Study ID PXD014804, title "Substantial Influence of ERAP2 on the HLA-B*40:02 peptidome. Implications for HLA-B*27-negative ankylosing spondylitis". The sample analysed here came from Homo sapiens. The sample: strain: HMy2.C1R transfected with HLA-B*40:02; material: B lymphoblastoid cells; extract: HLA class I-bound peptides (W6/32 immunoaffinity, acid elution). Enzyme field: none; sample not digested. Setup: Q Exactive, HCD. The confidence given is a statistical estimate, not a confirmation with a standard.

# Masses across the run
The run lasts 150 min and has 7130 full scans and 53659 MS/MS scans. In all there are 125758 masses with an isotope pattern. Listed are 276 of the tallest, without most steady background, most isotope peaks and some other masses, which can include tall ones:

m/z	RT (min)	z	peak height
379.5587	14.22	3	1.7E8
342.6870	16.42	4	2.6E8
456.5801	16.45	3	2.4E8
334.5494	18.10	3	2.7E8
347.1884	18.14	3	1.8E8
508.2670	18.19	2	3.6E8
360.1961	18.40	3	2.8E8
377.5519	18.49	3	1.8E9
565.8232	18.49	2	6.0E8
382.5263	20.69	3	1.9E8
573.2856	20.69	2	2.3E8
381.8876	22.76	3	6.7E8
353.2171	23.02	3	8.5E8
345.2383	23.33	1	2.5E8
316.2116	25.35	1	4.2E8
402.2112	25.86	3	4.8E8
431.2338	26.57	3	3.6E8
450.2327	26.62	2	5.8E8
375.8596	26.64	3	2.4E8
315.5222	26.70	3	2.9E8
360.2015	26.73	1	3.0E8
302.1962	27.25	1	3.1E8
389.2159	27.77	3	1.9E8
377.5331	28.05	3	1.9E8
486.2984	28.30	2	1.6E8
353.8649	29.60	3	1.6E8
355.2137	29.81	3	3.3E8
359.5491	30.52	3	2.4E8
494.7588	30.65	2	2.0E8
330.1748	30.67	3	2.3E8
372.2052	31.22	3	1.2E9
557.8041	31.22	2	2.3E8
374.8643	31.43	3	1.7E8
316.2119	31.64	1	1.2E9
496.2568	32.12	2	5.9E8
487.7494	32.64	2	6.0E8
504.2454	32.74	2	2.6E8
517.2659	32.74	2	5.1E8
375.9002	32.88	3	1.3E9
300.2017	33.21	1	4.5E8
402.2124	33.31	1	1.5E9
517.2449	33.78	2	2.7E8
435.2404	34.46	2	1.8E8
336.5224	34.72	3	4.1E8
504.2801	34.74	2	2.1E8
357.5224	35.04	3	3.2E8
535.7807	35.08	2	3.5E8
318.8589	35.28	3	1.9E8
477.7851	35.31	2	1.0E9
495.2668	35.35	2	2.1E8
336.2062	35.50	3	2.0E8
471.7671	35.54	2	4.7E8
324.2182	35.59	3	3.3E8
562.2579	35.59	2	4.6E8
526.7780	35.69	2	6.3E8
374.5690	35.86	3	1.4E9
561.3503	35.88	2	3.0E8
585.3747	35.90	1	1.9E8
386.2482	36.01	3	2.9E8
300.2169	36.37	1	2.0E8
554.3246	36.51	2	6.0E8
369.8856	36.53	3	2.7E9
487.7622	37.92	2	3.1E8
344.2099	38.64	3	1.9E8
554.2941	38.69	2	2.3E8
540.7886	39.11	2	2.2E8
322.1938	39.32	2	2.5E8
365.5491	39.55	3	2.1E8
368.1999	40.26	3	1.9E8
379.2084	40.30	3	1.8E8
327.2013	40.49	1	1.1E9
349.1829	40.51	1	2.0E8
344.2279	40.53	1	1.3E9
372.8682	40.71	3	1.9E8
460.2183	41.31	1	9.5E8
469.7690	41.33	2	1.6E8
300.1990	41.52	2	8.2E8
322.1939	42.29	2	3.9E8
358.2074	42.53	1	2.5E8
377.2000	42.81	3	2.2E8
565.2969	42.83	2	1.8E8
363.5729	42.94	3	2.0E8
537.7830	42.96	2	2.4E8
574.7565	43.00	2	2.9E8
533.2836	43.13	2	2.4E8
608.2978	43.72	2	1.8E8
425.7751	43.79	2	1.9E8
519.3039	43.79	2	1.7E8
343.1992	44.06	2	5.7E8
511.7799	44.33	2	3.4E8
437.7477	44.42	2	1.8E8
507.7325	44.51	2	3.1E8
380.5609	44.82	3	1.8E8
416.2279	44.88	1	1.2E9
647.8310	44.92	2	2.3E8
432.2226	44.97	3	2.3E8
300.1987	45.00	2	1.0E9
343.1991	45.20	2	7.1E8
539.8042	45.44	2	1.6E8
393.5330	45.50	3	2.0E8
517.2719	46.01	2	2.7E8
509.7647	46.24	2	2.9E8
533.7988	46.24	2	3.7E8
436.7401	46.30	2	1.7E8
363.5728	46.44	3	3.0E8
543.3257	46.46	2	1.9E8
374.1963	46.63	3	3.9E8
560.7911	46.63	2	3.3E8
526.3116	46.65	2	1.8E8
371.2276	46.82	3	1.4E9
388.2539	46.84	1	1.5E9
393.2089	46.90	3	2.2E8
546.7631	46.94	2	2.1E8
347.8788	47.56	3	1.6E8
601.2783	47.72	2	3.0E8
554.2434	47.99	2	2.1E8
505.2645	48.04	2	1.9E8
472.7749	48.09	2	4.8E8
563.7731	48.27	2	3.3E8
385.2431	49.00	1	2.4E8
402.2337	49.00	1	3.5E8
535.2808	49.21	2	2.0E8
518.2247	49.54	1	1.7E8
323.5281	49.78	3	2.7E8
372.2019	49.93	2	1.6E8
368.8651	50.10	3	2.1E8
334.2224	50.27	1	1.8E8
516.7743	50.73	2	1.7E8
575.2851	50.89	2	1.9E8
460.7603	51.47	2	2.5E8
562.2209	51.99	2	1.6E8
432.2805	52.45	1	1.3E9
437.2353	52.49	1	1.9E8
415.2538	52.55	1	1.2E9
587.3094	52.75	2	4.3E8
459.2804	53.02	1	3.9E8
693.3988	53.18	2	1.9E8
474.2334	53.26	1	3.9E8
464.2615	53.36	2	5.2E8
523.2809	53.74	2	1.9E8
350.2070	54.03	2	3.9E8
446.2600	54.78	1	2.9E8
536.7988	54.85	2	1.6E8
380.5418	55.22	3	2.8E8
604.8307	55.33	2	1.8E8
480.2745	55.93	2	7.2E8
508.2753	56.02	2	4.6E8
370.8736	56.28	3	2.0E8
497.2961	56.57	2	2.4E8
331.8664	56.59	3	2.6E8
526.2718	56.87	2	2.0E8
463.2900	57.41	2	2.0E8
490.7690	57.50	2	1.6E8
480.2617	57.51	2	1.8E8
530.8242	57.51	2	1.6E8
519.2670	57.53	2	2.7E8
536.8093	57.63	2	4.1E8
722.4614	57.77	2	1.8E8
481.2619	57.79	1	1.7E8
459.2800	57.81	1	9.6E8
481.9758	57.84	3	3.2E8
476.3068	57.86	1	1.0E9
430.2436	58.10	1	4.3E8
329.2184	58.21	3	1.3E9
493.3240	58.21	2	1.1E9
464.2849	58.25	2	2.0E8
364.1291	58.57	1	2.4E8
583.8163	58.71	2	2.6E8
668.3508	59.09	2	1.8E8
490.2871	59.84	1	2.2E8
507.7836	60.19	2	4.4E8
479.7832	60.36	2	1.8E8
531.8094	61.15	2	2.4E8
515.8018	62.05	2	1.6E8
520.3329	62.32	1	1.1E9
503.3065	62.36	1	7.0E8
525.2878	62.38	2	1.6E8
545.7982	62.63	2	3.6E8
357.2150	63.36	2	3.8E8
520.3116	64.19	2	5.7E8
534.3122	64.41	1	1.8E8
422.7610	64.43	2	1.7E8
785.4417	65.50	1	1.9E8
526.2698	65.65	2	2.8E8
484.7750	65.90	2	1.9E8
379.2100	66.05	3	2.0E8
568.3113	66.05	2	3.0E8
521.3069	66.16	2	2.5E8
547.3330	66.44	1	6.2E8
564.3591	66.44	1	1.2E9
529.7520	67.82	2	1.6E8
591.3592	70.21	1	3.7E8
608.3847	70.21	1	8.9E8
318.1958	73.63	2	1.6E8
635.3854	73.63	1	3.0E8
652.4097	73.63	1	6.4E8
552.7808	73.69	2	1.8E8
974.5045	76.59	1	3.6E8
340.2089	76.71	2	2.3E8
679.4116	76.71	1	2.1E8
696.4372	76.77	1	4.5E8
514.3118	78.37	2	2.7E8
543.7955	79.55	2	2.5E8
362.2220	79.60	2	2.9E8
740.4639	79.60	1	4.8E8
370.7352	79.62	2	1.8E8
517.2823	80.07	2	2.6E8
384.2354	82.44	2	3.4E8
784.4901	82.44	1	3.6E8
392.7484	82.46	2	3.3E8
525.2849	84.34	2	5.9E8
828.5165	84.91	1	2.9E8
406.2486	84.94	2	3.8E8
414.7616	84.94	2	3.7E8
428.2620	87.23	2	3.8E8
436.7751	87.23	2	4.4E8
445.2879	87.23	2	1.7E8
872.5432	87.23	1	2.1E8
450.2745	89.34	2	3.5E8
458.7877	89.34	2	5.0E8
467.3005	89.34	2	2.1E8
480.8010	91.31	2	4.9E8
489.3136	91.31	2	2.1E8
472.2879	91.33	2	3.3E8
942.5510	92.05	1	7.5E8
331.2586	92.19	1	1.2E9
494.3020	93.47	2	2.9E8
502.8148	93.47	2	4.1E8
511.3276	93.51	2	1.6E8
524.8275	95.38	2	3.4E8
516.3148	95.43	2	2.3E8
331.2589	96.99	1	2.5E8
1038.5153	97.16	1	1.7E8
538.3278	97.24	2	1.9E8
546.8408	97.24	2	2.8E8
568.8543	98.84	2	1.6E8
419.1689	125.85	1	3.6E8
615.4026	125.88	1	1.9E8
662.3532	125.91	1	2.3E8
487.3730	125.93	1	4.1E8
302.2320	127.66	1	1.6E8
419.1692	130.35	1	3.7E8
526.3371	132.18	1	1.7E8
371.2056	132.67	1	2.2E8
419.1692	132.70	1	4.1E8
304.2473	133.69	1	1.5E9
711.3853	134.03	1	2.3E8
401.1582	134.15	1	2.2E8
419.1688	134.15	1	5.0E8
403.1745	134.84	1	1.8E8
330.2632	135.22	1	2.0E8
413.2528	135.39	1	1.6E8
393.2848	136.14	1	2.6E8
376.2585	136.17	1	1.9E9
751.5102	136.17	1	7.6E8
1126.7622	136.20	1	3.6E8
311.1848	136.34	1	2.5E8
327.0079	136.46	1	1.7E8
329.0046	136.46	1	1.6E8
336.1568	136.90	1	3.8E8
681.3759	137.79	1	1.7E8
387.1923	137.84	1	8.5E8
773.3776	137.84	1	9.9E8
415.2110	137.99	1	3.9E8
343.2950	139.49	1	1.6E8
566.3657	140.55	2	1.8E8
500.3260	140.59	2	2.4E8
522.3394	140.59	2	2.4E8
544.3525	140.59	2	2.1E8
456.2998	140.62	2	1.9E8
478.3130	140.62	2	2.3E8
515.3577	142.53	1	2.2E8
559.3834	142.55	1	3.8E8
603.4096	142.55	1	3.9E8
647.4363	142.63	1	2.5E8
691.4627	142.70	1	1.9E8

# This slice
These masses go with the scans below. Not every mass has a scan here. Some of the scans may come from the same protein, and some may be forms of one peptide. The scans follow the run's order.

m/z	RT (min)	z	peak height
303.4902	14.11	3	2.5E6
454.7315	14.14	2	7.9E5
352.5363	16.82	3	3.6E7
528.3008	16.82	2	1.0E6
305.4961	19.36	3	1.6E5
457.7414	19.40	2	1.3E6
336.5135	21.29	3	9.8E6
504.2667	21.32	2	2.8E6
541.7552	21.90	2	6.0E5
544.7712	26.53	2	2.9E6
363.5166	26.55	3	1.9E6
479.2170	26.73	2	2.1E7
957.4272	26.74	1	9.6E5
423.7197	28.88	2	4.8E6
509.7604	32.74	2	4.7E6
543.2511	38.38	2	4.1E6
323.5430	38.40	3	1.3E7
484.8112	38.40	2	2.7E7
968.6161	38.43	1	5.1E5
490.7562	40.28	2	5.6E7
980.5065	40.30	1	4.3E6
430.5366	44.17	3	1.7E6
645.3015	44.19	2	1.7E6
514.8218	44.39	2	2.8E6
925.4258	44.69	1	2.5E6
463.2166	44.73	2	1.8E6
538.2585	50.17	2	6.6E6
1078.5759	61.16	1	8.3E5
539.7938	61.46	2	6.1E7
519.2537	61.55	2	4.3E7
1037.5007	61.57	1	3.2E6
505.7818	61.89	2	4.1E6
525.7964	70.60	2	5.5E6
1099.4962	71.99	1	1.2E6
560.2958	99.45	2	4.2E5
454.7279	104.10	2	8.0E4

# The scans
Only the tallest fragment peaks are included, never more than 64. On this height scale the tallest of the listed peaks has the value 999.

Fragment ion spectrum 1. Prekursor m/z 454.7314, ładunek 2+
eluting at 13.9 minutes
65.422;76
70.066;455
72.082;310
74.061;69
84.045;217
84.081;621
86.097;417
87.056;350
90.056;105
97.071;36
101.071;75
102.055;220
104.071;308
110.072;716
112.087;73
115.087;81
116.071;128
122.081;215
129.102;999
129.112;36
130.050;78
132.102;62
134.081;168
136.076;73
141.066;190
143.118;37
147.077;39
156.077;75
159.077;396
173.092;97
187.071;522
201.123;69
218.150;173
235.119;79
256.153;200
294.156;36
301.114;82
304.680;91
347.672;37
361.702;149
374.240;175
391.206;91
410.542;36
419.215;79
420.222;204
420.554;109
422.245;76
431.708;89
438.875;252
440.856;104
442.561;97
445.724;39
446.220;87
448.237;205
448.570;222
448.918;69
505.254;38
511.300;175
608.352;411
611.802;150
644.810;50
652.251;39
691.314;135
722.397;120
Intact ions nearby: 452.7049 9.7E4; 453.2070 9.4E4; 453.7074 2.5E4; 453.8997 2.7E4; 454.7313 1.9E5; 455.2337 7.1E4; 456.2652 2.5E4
Assigned peaks:
y1 +A: 90.056
y2 +K: 218.150
y4 +GV: 374.240
y5 +H: 511.300
y5²⁺: 256.153
y6 +P: 608.352
y6²⁺: 304.680
y7 +N: 722.397
y7²⁺: 361.702
b2 +GE: 187.071
b3 +N: 301.114
b7: 691.314
y2-NH3: 201.123
a2: 159.077
prec-H2O²⁺: 445.724
prec-NH3²⁺: 446.220
HGV internal: 294.156
PHGV internal: 391.206
Imm-P: 70.066
Imm-V: 72.082
Imm-E-H2O: 84.045
Imm-K-NH3: 84.081
Imm-N: 87.056
Imm-E: 102.055
Imm-H: 110.072
Ranked matches:
* GENPHGVKA (0.99)

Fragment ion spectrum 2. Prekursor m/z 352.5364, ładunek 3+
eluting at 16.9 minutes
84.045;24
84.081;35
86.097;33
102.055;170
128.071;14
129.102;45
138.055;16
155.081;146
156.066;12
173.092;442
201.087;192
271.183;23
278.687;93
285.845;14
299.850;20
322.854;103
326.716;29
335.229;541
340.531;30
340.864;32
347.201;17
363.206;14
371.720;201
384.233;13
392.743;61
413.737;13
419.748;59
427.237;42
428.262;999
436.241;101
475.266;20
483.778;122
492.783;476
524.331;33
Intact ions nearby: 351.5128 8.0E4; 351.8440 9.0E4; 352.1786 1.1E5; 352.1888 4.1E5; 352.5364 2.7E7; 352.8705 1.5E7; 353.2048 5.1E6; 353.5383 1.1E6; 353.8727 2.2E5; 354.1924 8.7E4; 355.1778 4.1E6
Assigned peaks:
y4²⁺: 271.183
y5²⁺ +K: 335.229
y6²⁺ +D: 392.743
y7²⁺ +A: 428.262
y7³⁺: 285.845
y8²⁺ +E: 492.783
b2 +AE: 201.087
y4-NH3: 524.331
y5-NH3²⁺: 326.716
y6-NH3²⁺: 384.233
y7-NH3²⁺: 419.748
y8-H2O²⁺: 483.778
a2: 173.092
Imm-E-H2O: 84.045
Imm-K-NH3: 84.081
Imm-L/I: 86.097
Imm-E: 102.055
Ranked matches:
* AEADKPRRL (0.99)

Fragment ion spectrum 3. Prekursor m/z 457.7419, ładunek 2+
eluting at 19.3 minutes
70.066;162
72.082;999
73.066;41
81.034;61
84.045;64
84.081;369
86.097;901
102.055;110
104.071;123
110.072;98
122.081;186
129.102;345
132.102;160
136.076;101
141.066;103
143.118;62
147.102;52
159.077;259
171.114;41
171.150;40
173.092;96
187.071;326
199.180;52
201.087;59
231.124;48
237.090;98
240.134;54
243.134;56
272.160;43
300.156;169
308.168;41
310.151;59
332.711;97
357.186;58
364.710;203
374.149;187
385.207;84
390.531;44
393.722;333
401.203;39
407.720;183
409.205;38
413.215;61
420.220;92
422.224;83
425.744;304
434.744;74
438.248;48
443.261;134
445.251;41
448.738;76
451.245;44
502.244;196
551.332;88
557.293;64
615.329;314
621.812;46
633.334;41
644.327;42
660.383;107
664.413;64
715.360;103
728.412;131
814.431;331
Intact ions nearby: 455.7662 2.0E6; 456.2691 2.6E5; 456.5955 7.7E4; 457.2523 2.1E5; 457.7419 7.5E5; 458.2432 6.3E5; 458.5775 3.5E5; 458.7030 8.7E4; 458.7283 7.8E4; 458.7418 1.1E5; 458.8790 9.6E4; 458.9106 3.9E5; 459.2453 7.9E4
Assigned peaks:
y2 +M(+15.99)A: 237.090
y3 +H: 374.149
y4 +K: 502.244
y5 +I: 615.329
y5²⁺: 308.168
y6 +I: 728.412
y6²⁺: 364.710
b2 +GE: 187.071
b3 +I: 300.156
b7²⁺: 413.215
y2-CH4SO: 173.092
y3-CH4SO: 310.151
y4-CH4SO: 438.248
y5-CH4SO: 551.332
y6-CH4SO: 664.413
y6-CH4SO²⁺: 332.711
b6-H2O: 660.383
a2: 159.077
a3: 272.160
prec-CH4SO²⁺: 425.744
prec-H2O²⁺: 448.738
Imm-E-H2O: 84.045
Imm-K-NH3: 84.081
Imm-L/I: 86.097
Imm-E: 102.055
Imm-H: 110.072
Ranked matches:
* GEIIKHM(+15.99)A (0.99)

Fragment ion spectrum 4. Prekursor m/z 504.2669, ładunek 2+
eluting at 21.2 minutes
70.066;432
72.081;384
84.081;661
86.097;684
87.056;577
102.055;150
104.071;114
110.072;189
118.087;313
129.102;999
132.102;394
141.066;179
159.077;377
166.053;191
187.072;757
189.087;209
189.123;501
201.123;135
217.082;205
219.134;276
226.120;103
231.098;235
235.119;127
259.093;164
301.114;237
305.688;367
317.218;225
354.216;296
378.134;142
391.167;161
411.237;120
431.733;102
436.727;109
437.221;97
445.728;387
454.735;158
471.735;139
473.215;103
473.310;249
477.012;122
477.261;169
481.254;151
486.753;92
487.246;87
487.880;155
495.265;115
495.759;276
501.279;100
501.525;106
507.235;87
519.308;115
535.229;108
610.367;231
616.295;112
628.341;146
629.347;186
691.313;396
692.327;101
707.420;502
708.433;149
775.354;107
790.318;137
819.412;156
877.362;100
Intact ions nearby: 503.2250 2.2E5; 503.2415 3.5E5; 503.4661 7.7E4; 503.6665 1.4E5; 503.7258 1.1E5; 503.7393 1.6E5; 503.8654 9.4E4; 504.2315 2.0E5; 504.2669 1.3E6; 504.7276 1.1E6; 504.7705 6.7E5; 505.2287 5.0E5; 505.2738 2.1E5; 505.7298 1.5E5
Against scan 1, this peptide measures about 99.07 Da heavier. Shared peaks include that scan's b2, b3 and b7. Moved by the same mass, divided by the ion's charge: that scan's y1 to 189.123 (y2 here), y2 to 317.218 (y3 here), y4 to 473.310 (y5 here), y5 to 610.367 (y6 here), y5²⁺ to 305.688 (y6²⁺ here).
Assigned peaks:
y1 +V: 118.087
y2 +A: 189.123
y3 +K: 317.218
y5 +GV: 473.310
y6 +H: 610.367
y6²⁺: 305.688
y7 +P: 707.420
y7²⁺: 354.216
y8²⁺ +N: 411.237
b2 +GE: 187.072
b3 +N: 301.114
b5 +PH: 535.229
b7 +GV: 691.313
b8 +K: 819.412
b9²⁺ +A: 445.728
b9-H2O²⁺: 436.727
a2: 159.077
a5: 507.235
prec-H2O²⁺: 495.265
prec-NH3²⁺: 495.759
PH internal: 235.119
PHGVK internal: 519.308
Imm-P: 70.066
Imm-V: 72.081
Imm-K-NH3: 84.081
Imm-N: 87.056
Imm-E: 102.055
Imm-H: 110.072
Ranked matches:
* GENPHGVKAV (0.99)

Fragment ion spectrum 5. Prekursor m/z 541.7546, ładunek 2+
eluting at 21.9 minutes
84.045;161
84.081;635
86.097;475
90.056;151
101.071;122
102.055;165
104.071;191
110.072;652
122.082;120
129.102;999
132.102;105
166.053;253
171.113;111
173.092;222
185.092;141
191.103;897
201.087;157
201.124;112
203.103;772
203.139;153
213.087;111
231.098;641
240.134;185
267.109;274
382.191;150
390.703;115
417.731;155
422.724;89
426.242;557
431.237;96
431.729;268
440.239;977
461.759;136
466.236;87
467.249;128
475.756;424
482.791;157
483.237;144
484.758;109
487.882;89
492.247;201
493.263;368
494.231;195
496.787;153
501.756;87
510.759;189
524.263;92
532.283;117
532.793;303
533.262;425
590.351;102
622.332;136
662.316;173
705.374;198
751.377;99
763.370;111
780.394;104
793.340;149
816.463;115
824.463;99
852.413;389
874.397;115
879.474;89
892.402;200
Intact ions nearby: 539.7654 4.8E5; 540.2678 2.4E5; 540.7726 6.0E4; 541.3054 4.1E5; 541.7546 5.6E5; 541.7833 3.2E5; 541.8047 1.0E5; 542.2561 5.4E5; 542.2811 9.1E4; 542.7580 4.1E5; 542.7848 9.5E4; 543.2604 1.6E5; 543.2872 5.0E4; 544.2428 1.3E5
Assigned peaks:
y1 +A: 90.056
y2 +T: 191.103
y6: 590.351
y7 +D: 705.374
y8 +M(+15.99): 852.413
b2 +TE: 231.098
b7: 793.340
b8 +V: 892.402
y2-H2O: 173.092
b2-H2O: 213.087
b8-H2O: 874.397
a2: 203.103
Imm-E-H2O: 84.045
Imm-K-NH3: 84.081
Imm-E: 102.055
Ranked matches:
* TEM(+15.99)DAKTVTA (0.99)

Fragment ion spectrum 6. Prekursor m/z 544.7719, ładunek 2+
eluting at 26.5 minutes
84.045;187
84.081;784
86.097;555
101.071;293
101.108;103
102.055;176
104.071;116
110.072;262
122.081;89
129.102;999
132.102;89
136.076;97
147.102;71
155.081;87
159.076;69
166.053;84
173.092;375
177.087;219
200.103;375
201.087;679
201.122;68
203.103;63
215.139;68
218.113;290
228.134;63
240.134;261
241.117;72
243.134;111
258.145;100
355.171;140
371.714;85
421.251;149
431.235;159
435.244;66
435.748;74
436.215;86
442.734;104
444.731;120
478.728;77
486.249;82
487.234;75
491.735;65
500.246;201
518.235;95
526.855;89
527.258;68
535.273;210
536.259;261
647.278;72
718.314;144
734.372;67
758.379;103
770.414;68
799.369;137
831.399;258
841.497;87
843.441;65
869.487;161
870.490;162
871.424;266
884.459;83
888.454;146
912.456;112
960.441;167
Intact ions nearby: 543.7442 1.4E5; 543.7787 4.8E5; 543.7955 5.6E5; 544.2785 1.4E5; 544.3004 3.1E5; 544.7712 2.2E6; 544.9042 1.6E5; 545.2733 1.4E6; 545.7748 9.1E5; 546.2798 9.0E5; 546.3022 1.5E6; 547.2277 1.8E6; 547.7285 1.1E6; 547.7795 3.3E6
Assigned peaks:
y2 +QA: 218.113
y3 +H: 355.171
y4 +Y: 518.235
y5 +E: 647.278
y6 +A: 718.314
y7 +L: 831.399
y8 +E: 960.441
b2 +KE: 258.145
b6: 734.372
b7 +H: 871.424
b7²⁺: 436.215
b8²⁺ +Q: 500.246
y2-H2O: 200.103
y2-NH3: 201.087
b2-H2O: 240.134
b2-NH3: 241.117
b8-NH3²⁺: 491.735
a1: 101.108
a7: 843.441
prec-NH3²⁺: 536.259
Imm-E-H2O: 84.045
Imm-K-NH3: 84.081
Imm-L/I: 86.097
Imm-Q: 101.071
Imm-E: 102.055
Imm-H: 110.072
Imm-Y: 136.076
Ranked matches:
* KELAEYHQA (0.99)

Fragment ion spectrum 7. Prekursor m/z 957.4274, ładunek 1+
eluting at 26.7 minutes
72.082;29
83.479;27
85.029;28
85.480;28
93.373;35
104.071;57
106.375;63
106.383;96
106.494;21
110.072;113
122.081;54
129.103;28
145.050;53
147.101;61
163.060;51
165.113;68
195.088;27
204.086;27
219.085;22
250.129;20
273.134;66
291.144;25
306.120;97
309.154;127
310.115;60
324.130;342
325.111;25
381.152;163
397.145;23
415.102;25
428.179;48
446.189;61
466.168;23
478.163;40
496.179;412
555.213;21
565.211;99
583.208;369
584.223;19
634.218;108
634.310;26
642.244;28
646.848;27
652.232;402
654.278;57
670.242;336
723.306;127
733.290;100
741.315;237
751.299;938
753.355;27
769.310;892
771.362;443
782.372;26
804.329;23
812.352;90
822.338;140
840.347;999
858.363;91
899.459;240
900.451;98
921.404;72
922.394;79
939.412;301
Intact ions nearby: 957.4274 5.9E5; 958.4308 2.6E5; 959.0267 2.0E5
Assigned peaks:
y7: 634.310
y8 +H: 771.362
b3 +GEH: 324.130
b4 +G: 381.152
b5 +D: 496.179
b6 +S: 583.208
b7 +S: 670.242
b8 +V: 769.310
b9 +A: 840.347
y8-H2O: 753.355
b5-H2O: 478.163
b7-H2O: 652.232
b8-H2O: 751.299
b9-H2O: 822.338
a6: 555.213
a7: 642.244
a8: 741.315
a9: 812.352
prec-H2O: 939.412
HG internal: 195.088
HGD internal: 310.115
HGDS internal: 397.145
Imm-V: 72.082
Imm-H: 110.072
Ranked matches:
* GEHGDSSVAV (0.99)

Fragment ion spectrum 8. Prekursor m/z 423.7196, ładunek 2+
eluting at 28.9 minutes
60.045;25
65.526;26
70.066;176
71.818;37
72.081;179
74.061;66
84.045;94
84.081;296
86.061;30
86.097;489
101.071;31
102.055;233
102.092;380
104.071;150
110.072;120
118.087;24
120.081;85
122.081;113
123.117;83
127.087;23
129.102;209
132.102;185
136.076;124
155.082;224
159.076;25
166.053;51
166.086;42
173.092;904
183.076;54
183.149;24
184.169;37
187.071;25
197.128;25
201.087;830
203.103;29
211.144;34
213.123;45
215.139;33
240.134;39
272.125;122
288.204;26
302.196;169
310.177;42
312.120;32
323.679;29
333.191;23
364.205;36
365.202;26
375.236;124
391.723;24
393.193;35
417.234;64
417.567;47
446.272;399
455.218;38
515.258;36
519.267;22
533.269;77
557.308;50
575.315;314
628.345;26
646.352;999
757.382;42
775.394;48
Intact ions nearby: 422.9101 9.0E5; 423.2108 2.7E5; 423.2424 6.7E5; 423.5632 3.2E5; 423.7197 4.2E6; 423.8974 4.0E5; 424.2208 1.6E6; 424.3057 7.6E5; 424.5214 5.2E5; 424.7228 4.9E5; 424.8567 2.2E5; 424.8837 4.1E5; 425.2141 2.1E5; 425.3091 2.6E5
Assigned peaks:
y1 +L: 132.102
y2 +R: 288.204
y3 +S: 375.236
y4 +A: 446.272
y5 +E: 575.315
y6 +A: 646.352
y6²⁺: 323.679
y7 +E: 775.394
b2 +AE: 201.087
b3 +A: 272.125
y5-H2O: 557.308
y6-H2O: 628.345
y7-H2O: 757.382
b2-H2O: 183.076
a2: 173.092
AS internal: 159.076
Imm-S: 60.045
Imm-E-H2O: 84.045
Imm-L/I: 86.097
Imm-E: 102.055
Ranked matches:
* AEAEASRL (0.99)

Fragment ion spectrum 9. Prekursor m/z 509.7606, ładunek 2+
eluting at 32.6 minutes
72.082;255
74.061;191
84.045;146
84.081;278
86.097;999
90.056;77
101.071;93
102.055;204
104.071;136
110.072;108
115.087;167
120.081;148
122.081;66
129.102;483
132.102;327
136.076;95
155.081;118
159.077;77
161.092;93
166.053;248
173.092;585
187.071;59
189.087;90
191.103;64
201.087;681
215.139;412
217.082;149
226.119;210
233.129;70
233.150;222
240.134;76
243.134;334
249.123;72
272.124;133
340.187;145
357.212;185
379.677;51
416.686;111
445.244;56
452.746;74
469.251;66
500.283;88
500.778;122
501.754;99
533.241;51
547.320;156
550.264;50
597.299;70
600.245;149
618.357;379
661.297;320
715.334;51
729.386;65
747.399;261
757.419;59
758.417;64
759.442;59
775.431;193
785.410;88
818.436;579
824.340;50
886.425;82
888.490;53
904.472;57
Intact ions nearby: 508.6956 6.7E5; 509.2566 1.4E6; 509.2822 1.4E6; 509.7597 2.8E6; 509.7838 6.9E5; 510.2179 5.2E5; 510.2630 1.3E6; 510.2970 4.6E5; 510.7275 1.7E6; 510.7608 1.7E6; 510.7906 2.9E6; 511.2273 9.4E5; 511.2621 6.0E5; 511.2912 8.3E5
Relative to scan 8, the neutral mass is about 172.08 Da heavier. Shared peaks include scan 8's b2 and b3. Shifted by that mass: that scan's y3 to 547.320 (y5 here), y4 to 618.357 (y6 here), y5 to 747.399 (y7 here), y6 to 818.436 (y8 here).
Assigned peaks:
y1 +A: 90.056
y2 +T: 191.103
y5 +SRL: 547.320
y6 +A: 618.357
y7 +E: 747.399
y8 +A: 818.436
b2 +AE: 201.087
b3 +A: 272.124
b7: 715.334
y7-H2O: 729.386
a2: 173.092
Imm-T: 74.061
Imm-E-H2O: 84.045
Imm-L/I: 86.097
Imm-E: 102.055
Ranked matches:
* AEAEASRLTA (0.99)

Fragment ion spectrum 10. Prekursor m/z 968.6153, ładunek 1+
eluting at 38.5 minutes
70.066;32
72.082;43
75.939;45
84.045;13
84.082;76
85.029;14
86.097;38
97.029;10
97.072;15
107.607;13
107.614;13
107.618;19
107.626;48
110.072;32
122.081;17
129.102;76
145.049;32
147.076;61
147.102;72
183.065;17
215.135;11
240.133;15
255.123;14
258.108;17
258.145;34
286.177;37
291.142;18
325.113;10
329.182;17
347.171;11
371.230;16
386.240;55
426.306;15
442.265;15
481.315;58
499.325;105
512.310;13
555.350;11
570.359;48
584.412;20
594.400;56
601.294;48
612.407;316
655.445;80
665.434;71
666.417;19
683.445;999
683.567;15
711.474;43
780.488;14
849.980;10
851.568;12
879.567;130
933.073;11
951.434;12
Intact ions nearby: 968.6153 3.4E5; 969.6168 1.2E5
Assigned peaks:
y3 +PVA: 286.177
y7: 711.474
b2 +KE: 258.145
b3 +K: 386.240
b4 +L: 499.325
b5 +I: 612.407
b6 +A: 683.445
b7 +P: 780.488
b8 +V: 879.567
b4-H2O: 481.315
b5-H2O: 594.400
b6-H2O: 665.434
b6-NH3: 666.417
a5: 584.412
a8: 851.568
EKL internal: 371.230
KLIA internal: 426.306
Imm-P: 70.066
Imm-V: 72.082
Imm-E-H2O: 84.045
Imm-K-NH3: 84.082
Imm-L/I: 86.097
Ranked matches:
* KEKLIAPVA (0.99)

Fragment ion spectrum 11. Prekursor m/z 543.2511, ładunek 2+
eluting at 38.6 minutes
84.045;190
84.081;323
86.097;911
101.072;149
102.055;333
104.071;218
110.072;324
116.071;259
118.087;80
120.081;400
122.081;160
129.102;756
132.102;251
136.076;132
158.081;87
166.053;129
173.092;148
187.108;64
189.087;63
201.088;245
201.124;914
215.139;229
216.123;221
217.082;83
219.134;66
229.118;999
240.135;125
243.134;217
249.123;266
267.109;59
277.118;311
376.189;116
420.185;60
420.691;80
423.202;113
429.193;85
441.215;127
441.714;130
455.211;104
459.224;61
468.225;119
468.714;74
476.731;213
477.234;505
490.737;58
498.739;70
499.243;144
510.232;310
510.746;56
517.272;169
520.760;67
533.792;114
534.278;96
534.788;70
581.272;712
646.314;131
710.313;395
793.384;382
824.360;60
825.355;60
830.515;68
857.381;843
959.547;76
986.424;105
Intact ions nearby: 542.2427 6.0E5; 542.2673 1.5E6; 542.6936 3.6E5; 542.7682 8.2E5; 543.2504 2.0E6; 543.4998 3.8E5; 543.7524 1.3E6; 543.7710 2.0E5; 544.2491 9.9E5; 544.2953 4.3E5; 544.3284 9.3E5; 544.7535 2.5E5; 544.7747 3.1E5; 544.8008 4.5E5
Assigned peaks:
y1 +M(+15.99): 166.053
y3 +TR: 423.202
y4 +S: 510.232
y5 +A: 581.272
y6 +E: 710.313
y7 +F: 857.381
y7²⁺: 429.193
y8 +E: 986.424
b2 +VE: 229.118
b3 +F: 376.189
y5-CH4SO: 517.272
y6-CH4SO: 646.314
y7-CH4SO: 793.384
y7-H2O²⁺: 420.185
a2: 201.124
Imm-E-H2O: 84.045
Imm-E: 102.055
Imm-F: 120.081
Ranked matches:
* VEFEASTRM(+15.99) (0.99)

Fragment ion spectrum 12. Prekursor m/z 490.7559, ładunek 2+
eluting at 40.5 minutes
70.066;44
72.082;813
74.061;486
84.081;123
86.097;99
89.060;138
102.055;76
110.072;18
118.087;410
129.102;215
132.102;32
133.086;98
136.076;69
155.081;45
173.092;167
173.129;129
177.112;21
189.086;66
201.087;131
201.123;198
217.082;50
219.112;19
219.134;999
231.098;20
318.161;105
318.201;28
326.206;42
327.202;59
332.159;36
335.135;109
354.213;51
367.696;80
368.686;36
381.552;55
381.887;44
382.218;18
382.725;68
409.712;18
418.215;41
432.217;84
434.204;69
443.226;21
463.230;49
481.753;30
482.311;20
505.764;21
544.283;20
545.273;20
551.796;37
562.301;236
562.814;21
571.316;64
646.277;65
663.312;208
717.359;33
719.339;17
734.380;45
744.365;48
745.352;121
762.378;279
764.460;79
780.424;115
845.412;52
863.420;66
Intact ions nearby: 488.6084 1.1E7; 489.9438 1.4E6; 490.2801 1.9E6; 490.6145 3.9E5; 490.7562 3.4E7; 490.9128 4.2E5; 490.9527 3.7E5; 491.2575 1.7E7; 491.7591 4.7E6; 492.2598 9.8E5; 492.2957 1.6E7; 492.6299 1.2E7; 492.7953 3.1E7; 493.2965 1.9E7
Assigned peaks:
y1 +V: 118.087
y2 +T: 219.134
y3 +V: 318.201
y7: 780.424
b2 +AE: 201.087
b4 +KN: 443.226
b6 +GY: 663.312
b6²⁺: 332.159
b7 +V: 762.378
b8 +T: 863.420
b8²⁺: 432.217
y2-H2O: 201.123
b6-NH3: 646.277
b7-H2O: 744.365
b7-NH3: 745.352
b8-H2O: 845.412
a2: 173.092
a7: 734.380
prec-H2O²⁺: 481.753
NGY internal: 335.135
NGYV internal: 434.204
KNGY internal: 463.230
Imm-V: 72.082
Imm-T: 74.061
Imm-K-NH3: 84.081
Imm-E: 102.055
Imm-Y: 136.076
Ranked matches:
* AEKNGYVTV (0.99)

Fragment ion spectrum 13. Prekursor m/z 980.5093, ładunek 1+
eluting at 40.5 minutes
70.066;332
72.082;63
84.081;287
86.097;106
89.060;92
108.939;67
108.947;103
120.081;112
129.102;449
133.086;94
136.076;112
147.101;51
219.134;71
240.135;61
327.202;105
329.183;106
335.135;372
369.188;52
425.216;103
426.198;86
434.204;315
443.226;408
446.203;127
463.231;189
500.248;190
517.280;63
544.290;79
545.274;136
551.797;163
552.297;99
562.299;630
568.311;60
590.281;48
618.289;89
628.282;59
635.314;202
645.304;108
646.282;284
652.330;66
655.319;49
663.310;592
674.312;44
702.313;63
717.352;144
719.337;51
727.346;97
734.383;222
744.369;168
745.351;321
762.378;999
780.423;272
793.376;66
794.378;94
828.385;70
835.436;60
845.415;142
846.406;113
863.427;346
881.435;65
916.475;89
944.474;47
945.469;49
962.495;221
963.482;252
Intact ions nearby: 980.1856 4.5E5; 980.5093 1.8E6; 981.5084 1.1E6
The same neutral mass as scan 12, in a different charge state and at about the same time. Recurring here: that scan's b4, b6, b7, b8, y2 and y7.
Assigned peaks:
y2 +TV: 219.134
y6: 652.330
y7 +K: 780.423
b3 +AEK: 329.183
b4 +N: 443.226
b5 +G: 500.248
b6 +Y: 663.310
b7 +V: 762.378
b8 +T: 863.427
b4-H2O: 425.216
b4-NH3: 426.198
b6-H2O: 645.304
b6-NH3: 646.282
b7-H2O: 744.369
b7-NH3: 745.351
b8-H2O: 845.415
b8-NH3: 846.406
a6: 635.314
a7: 734.383
a8: 835.436
prec-H2O: 962.495
prec-NH3: 963.482
NGY internal: 335.135
NGYV internal: 434.204
KNGY internal: 463.231
Imm-V: 72.082
Imm-K-NH3: 84.081
Imm-Y: 136.076
Ranked matches:
* AEKNGYVTV (0.99)

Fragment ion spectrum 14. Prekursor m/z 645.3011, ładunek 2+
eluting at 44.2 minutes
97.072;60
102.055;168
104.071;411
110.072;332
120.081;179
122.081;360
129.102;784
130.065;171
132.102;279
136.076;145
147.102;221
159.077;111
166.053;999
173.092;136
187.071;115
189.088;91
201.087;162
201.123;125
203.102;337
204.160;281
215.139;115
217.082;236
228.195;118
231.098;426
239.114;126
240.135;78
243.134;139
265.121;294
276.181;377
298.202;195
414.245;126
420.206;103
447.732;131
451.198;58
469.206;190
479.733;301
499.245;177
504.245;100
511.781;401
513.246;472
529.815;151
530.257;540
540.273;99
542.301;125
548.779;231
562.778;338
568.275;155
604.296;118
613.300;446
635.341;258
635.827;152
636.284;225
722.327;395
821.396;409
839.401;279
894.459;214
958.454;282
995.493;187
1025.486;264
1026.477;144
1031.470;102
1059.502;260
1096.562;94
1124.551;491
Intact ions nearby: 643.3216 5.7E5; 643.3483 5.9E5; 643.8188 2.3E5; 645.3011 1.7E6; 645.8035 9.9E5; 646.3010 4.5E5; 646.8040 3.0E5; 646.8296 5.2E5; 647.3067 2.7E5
Assigned peaks:
y1 +M(+15.99): 166.053
y2 +V: 265.121
y3 +W: 451.198
y5 +RD: 722.327
y6 +V: 821.396
y7 +H: 958.454
y7²⁺: 479.733
y8 +T: 1059.502
y8²⁺: 530.257
b2 +TE: 231.098
b4 +TH: 469.206
b5 +V: 568.275
b7 +RD: 839.401
b7²⁺: 420.206
b8 +W: 1025.486
b8²⁺: 513.246
b9 +V: 1124.551
b9²⁺: 562.778
y2-CH4SO: 201.123
y7-CH4SO: 894.459
y7-CH4SO²⁺: 447.732
b8-H2O²⁺: 504.245
a2: 203.102
prec-CH4SO²⁺: 613.300
prec-H2O²⁺: 636.284
TH internal: 239.114
Imm-E: 102.055
Imm-H: 110.072
Ranked matches:
* TETHVRDWVM(+15.99) (0.99)

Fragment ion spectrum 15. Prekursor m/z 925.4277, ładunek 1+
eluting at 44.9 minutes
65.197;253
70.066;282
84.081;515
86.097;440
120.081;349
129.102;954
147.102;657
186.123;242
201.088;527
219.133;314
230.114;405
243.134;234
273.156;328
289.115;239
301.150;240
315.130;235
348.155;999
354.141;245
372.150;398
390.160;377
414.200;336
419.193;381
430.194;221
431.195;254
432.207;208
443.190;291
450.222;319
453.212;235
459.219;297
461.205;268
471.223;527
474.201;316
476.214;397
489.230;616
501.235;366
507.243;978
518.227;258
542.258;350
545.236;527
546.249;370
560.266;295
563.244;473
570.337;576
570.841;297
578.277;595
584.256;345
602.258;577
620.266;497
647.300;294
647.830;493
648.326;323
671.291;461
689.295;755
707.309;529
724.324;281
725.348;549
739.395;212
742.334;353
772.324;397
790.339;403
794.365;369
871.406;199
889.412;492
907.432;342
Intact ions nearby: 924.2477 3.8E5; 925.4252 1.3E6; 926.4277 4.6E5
Assigned peaks:
y2 +TV: 219.133
y5 +SGS: 450.222
y6 +G: 507.243
y7 +A: 578.277
y8 +F: 725.348
b2 +AE: 201.088
b3 +F: 348.155
b4 +A: 419.193
b5 +G: 476.214
b6 +S: 563.244
b7 +G: 620.266
b8 +S: 707.309
y5-H2O: 432.207
y6-H2O: 489.230
y7-H2O: 560.266
b6-H2O: 545.236
b7-H2O: 602.258
b8-H2O: 689.295
b9-H2O: 790.339
prec-H2O: 907.432
GSGS internal: 289.115
Imm-F: 120.081
Ranked matches:
* AEFAGSGSTV (0.99)

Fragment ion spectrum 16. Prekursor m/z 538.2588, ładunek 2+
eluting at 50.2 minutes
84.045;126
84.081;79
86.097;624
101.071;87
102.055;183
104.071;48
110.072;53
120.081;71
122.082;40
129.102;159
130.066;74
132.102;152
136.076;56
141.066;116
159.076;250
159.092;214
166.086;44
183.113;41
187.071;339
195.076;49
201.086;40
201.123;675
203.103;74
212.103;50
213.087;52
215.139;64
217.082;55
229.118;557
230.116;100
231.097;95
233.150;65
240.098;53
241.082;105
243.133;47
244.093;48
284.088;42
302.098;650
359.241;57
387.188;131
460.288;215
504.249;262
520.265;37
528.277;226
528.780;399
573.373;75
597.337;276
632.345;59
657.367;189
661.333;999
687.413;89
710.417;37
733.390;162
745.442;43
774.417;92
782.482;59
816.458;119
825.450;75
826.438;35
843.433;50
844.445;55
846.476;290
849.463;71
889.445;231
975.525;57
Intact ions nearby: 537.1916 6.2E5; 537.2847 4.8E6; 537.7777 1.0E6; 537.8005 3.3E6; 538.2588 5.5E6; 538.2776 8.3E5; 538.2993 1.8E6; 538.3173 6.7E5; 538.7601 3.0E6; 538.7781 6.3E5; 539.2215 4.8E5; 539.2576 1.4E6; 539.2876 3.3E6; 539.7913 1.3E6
Assigned peaks:
y1 +L: 132.102
y5: 661.333
y6 +I: 774.417
y7 +D: 889.445
b2 +GE: 187.071
b3 +D: 302.098
y2-CH4SO: 215.139
y5-CH4SO: 597.337
y6-CH4SO: 710.417
y7-CH4SO: 825.450
b3-H2O: 284.088
a2: 159.076
Imm-E-H2O: 84.045
Imm-L/I: 86.097
Imm-E: 102.055
Ranked matches:
* GEDIPREM(+15.99)L (0.99)
Probable co-eluting peptide: QEENITRAL (2+, m/z 537.28): y3 359.241, y4 460.288, y5 573.373, y6 687.413, y7 816.458

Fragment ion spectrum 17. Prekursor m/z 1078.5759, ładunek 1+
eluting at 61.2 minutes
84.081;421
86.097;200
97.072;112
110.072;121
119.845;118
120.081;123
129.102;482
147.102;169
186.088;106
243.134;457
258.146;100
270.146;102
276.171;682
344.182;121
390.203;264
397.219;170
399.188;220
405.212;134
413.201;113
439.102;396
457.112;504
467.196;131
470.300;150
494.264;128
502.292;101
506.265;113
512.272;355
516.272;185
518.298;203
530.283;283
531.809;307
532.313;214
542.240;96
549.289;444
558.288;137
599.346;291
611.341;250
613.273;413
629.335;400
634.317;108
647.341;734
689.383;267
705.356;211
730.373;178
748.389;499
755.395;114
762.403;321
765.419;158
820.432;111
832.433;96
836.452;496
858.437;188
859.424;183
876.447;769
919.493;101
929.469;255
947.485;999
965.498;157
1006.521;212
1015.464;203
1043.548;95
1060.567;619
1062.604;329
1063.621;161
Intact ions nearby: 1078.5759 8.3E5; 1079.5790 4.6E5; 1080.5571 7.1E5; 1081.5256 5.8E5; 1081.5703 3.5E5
Assigned peaks:
y6: 689.383
y7 +F: 836.452
y8 +E: 965.498
b2 +IE: 243.134
b3 +F: 390.203
b4 +K: 518.298
b5 +E: 647.341
b6 +T: 748.389
b7 +Q: 876.447
b8 +A: 947.485
b5-H2O: 629.335
b6-H2O: 730.373
b7-H2O: 858.437
b7-NH3: 859.424
b8-H2O: 929.469
a8: 919.493
prec-H2O: 1060.567
KE internal: 258.146
FK internal: 276.171
EFK internal: 405.212
FKET internal: 506.265
Imm-K-NH3: 84.081
Imm-L/I: 86.097
Imm-F: 120.081
Ranked matches:
* IEFKETQAL (0.99)

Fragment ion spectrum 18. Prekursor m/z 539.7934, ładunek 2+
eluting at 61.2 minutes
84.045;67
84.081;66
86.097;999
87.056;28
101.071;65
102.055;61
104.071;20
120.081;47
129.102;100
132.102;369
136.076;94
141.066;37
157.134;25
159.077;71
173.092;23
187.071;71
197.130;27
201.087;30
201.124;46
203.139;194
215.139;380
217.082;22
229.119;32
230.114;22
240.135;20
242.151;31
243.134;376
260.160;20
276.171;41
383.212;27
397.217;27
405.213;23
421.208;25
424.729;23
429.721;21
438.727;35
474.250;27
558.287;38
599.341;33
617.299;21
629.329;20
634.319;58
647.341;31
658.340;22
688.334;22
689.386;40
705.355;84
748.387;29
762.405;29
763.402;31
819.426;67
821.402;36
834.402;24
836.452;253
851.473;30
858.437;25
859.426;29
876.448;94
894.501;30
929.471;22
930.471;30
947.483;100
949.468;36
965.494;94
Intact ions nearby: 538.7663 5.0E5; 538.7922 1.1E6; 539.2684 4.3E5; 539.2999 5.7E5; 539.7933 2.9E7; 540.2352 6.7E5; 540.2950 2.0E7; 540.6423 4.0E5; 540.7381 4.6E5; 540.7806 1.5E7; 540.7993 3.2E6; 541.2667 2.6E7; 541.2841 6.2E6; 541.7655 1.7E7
Same neutral mass as scan 17, at another charge and at about the same time. Recurring here: scan 17's b2, b5, b6, b7, b8, y6, y7 and y8.
Assigned peaks:
y1 +L: 132.102
y2 +A: 203.139
y6: 689.386
y7 +F: 836.452
y8 +E: 965.494
b2 +IE: 243.134
b5 +FKE: 647.341
b6 +T: 748.387
b7 +Q: 876.448
b7²⁺: 438.727
b8 +A: 947.483
b8²⁺: 474.250
y7-NH3: 819.426
b5-H2O: 629.329
b7-H2O: 858.437
b7-NH3: 859.426
b7-H2O²⁺: 429.721
b8-H2O: 929.471
a2: 215.139
TQ internal: 230.114
FK internal: 276.171
EFK internal: 405.213
Imm-E-H2O: 84.045
Imm-K-NH3: 84.081
Imm-L/I: 86.097
Imm-Q: 101.071
Imm-E: 102.055
Imm-F: 120.081
Ranked matches:
* IEFKETQAL (0.99)

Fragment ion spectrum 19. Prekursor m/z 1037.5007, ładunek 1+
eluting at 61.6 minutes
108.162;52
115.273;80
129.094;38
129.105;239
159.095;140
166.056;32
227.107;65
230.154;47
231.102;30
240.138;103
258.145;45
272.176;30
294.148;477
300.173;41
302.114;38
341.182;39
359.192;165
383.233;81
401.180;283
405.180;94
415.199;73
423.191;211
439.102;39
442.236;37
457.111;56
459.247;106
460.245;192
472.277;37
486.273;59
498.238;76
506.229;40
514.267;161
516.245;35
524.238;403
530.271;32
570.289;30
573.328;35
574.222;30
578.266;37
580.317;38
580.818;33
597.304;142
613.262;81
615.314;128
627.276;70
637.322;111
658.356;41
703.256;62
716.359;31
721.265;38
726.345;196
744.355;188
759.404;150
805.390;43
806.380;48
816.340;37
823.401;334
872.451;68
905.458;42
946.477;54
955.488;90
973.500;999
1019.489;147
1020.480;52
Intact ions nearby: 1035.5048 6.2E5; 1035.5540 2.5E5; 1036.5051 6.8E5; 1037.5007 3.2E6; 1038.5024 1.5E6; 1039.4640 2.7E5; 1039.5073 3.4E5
Assigned peaks:
y2 +KM(+15.99): 294.148
y3 +E: 423.191
y4 +T: 524.238
y5 +L: 637.322
y6 +W: 823.401
b3 +VDW: 401.180
b4 +L: 514.267
b5 +T: 615.314
b6 +E: 744.355
b7 +K: 872.451
y3-CH4SO: 359.192
y3-H2O: 405.180
y4-H2O: 506.229
y5-CH4SO: 573.328
y6-CH4SO: 759.404
y6-H2O: 805.390
y6-NH3: 806.380
b5-H2O: 597.304
b6-H2O: 726.345
a4: 486.273
a6: 716.359
prec-CH4SO: 973.500
prec-H2O: 1019.489
prec-NH3: 1020.480
EK internal: 258.145
WL-CO internal: 272.176
WL internal: 300.173
DW internal: 302.114
DWL internal: 415.199
LTEK internal: 472.277
DWLT internal: 516.245
Ranked matches:
* VDWLTEKM(+15.99) (0.99)

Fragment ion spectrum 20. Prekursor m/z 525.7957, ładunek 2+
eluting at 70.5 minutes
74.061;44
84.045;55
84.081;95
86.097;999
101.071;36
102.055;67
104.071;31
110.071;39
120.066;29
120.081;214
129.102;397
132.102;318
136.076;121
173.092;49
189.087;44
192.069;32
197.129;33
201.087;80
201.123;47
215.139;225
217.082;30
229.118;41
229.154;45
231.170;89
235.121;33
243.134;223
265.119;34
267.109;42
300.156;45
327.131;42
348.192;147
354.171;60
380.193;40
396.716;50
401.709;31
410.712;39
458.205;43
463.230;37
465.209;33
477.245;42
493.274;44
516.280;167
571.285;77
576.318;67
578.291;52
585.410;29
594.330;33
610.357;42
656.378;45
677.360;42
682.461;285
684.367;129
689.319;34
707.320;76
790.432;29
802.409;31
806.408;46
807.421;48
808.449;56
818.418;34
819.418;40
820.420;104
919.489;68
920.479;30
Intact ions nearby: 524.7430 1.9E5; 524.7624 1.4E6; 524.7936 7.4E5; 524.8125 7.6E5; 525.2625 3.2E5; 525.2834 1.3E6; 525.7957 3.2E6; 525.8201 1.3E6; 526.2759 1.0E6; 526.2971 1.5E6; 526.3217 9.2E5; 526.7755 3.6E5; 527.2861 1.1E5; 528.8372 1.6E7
Assigned peaks:
y1 +L: 132.102
y2 +V: 231.170
y5 +HEI: 610.357
y7 +TP: 808.449
b2 +IE: 243.134
b5 +TPH: 578.291
b6²⁺ +E: 354.171
b7 +I: 820.420
b7²⁺: 410.712
b8 +V: 919.489
b6-H2O: 689.319
b7-H2O: 802.409
b7-H2O²⁺: 401.709
a2: 215.139
PH internal: 235.121
HE internal: 267.109
HEI internal: 380.193
ETPH internal: 465.209
PHEI internal: 477.245
PHEIV internal: 576.318
Imm-T: 74.061
Imm-E-H2O: 84.045
Imm-L/I: 86.097
Imm-E: 102.055
Imm-H: 110.071
Ranked matches:
* IETPHEIVL (0.99)

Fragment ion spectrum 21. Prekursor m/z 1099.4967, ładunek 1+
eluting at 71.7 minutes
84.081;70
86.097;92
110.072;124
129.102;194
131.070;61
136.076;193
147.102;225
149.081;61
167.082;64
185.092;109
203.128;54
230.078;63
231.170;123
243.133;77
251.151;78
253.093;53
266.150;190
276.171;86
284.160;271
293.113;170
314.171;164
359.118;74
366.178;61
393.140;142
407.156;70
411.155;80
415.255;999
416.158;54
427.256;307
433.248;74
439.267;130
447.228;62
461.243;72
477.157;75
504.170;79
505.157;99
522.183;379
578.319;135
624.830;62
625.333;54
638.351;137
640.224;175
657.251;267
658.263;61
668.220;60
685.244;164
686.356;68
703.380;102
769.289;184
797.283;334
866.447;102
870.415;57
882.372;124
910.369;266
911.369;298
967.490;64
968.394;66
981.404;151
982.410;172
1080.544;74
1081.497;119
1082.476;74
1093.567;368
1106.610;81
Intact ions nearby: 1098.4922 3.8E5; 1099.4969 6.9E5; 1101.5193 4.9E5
Assigned peaks:
y2 +VI: 231.170
y4 +PS: 415.255
y5 +Y: 578.319
b2 +YE: 293.113
b3 +N: 407.156
b4 +D: 522.183
b5 +Y: 685.244
b8 +PSV: 968.394
b4-H2O: 504.170
b4-NH3: 505.157
b5-NH3: 668.220
a5: 657.251
prec-NH3: 1082.476
PSV-H2O internal: 266.150
PSV internal: 284.160
END internal: 359.118
NDY internal: 393.140
Imm-L/I: 86.097
Imm-Y: 136.076
Ranked matches:
* YENDYPSVI (0.99)

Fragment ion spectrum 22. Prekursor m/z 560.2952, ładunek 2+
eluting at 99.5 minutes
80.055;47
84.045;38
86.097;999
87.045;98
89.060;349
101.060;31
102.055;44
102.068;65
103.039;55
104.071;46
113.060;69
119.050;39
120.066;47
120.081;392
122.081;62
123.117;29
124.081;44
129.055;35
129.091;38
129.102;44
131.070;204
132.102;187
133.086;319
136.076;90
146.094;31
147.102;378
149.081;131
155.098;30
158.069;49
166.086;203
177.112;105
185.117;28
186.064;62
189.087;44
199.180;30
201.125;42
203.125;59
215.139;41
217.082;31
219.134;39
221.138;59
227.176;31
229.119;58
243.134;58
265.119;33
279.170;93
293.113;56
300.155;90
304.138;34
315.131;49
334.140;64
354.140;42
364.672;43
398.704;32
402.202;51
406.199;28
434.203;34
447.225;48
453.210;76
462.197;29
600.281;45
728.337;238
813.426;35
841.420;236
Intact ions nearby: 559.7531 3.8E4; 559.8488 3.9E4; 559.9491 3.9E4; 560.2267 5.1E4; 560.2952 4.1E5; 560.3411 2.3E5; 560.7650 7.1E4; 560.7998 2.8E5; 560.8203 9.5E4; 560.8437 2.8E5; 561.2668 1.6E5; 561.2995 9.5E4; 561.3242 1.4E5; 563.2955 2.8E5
Assigned peaks:
y1 +F: 166.086
y2 +L: 279.170
b2 +SE: 217.082
b3 +H: 354.140
b4 +V: 453.210
b5 +F: 600.281
b6 +Q: 728.337
b6²⁺: 364.672
b7 +I: 841.420
a2: 189.087
a7: 813.426
Imm-E-H2O: 84.045
Imm-L/I: 86.097
Imm-E: 102.055
Imm-F: 120.081
Ranked matches:
* SEHVFQILF (0.99)

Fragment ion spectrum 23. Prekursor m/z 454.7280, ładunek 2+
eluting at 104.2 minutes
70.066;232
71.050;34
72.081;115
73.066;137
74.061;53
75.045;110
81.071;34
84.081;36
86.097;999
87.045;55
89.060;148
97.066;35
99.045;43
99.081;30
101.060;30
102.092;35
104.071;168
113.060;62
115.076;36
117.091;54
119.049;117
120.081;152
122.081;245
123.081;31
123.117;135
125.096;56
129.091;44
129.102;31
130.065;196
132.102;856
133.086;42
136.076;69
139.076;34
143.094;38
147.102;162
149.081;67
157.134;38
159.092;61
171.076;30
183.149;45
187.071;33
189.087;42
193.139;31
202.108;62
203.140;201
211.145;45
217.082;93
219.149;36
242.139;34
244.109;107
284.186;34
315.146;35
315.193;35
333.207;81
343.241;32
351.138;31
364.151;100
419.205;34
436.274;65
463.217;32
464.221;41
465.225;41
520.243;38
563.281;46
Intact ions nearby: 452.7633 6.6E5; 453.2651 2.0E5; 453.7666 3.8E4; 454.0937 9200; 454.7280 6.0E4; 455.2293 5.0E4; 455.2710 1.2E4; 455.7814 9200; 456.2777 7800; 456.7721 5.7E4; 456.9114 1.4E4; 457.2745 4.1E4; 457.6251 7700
Assigned peaks:
y1 +L: 132.102
y2 +A: 203.140
b2 +TD: 217.082
b3 +F: 364.151
b4 +V: 463.217
b5 +G: 520.243
a1: 74.061
a2: 189.087
GW internal: 244.109
GWA internal: 315.146
Imm-V: 72.081
Imm-L/I: 86.097
Imm-F: 120.081
Imm-W: 159.092
Ranked matches:
* TDFVGWAL (0.99)

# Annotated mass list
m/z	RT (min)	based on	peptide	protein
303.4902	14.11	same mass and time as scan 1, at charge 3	GENPHGVKA	P3H2
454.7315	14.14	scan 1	GENPHGVKA	P3H2
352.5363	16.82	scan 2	AEADKPRRL	NOP53
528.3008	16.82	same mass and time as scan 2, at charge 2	AEADKPRRL	NOP53
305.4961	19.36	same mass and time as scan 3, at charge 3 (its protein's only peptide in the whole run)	GEIIKHM(+15.99)A	AP3B1 (rests on one peptide)
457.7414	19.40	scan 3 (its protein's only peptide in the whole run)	GEIIKHM(+15.99)A	AP3B1 (rests on one peptide)
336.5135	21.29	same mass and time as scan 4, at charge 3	GENPHGVKAV	P3H2
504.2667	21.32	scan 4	GENPHGVKAV	P3H2
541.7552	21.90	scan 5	TEM(+15.99)DAKTVTA	P3H2
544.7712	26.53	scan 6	KELAEYHQA	OFD1
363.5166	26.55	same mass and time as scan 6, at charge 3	KELAEYHQA	OFD1
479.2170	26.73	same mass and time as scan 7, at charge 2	GEHGDSSVAV	LDHB
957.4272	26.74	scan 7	GEHGDSSVAV	LDHB
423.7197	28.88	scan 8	AEAEASRL	APOL3
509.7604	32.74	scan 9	AEAEASRLTA	APOL3
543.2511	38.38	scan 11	VEFEASTRM(+15.99)	TOMM40
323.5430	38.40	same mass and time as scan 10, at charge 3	KEKLIAPVA	LDHB
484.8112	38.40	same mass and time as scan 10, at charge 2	KEKLIAPVA	LDHB
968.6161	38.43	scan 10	KEKLIAPVA	LDHB
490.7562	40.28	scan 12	AEKNGYVTV	SNF8
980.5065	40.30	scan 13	AEKNGYVTV	SNF8
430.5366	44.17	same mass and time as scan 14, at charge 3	TETHVRDWVM(+15.99)	ETS1
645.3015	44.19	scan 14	TETHVRDWVM(+15.99)	ETS1
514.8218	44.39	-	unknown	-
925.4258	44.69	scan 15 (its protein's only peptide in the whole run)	AEFAGSGSTV	EEIG1 (rests on one peptide)
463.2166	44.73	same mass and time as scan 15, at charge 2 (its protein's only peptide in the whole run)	AEFAGSGSTV	EEIG1 (rests on one peptide)
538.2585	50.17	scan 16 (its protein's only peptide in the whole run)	GEDIPREM(+15.99)L	IQSEC1 (rests on one peptide)
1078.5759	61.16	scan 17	IEFKETQAL	EIF4A2
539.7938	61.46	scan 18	IEFKETQAL	EIF4A2
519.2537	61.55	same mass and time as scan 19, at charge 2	VDWLTEKM(+15.99)	EIF4A2 (or a close relative)
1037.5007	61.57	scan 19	VDWLTEKM(+15.99)	EIF4A2 (or a close relative)
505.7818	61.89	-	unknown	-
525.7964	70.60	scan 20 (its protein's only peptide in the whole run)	IETPHEIVL	MYLK2 (rests on one peptide)
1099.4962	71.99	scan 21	YENDYPSVI	ETS1
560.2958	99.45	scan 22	SEHVFQILF	RWDD2A
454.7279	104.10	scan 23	TDFVGWAL	RNASEH2A

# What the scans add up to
- Scans 1, 4 and 5: 3 peptides of Prolyl 3-hydroxylase 2 (P3H2, Q8IVL5). These scans cover residues 623-632 and 648-657 of its 708 residues.
- Scans 7 and 10: 2 peptides of L-lactate dehydrogenase B chain (LDHB, P07195). These scans cover residues 5-13 and 192-201 of its 334 residues.
- Scans 8 and 9: 2 peptides of Apolipoprotein L3 (APOL3, O95236). These scans cover residues 248-257 of its 402 residues.
- Scans 14 and 21: 2 peptides of Protein C-ets-1 (ETS1, P14921). These scans cover residues 73-82 and 201-209 of its 441 residues.
- Scans 17, 18 and 19: 2 peptides of Eukaryotic initiation factor 4A-II (EIF4A2, Q14240). These scans cover residues 97-105 and 286-293 of its 407 residues. 1 of the peptides could also come from a close relative.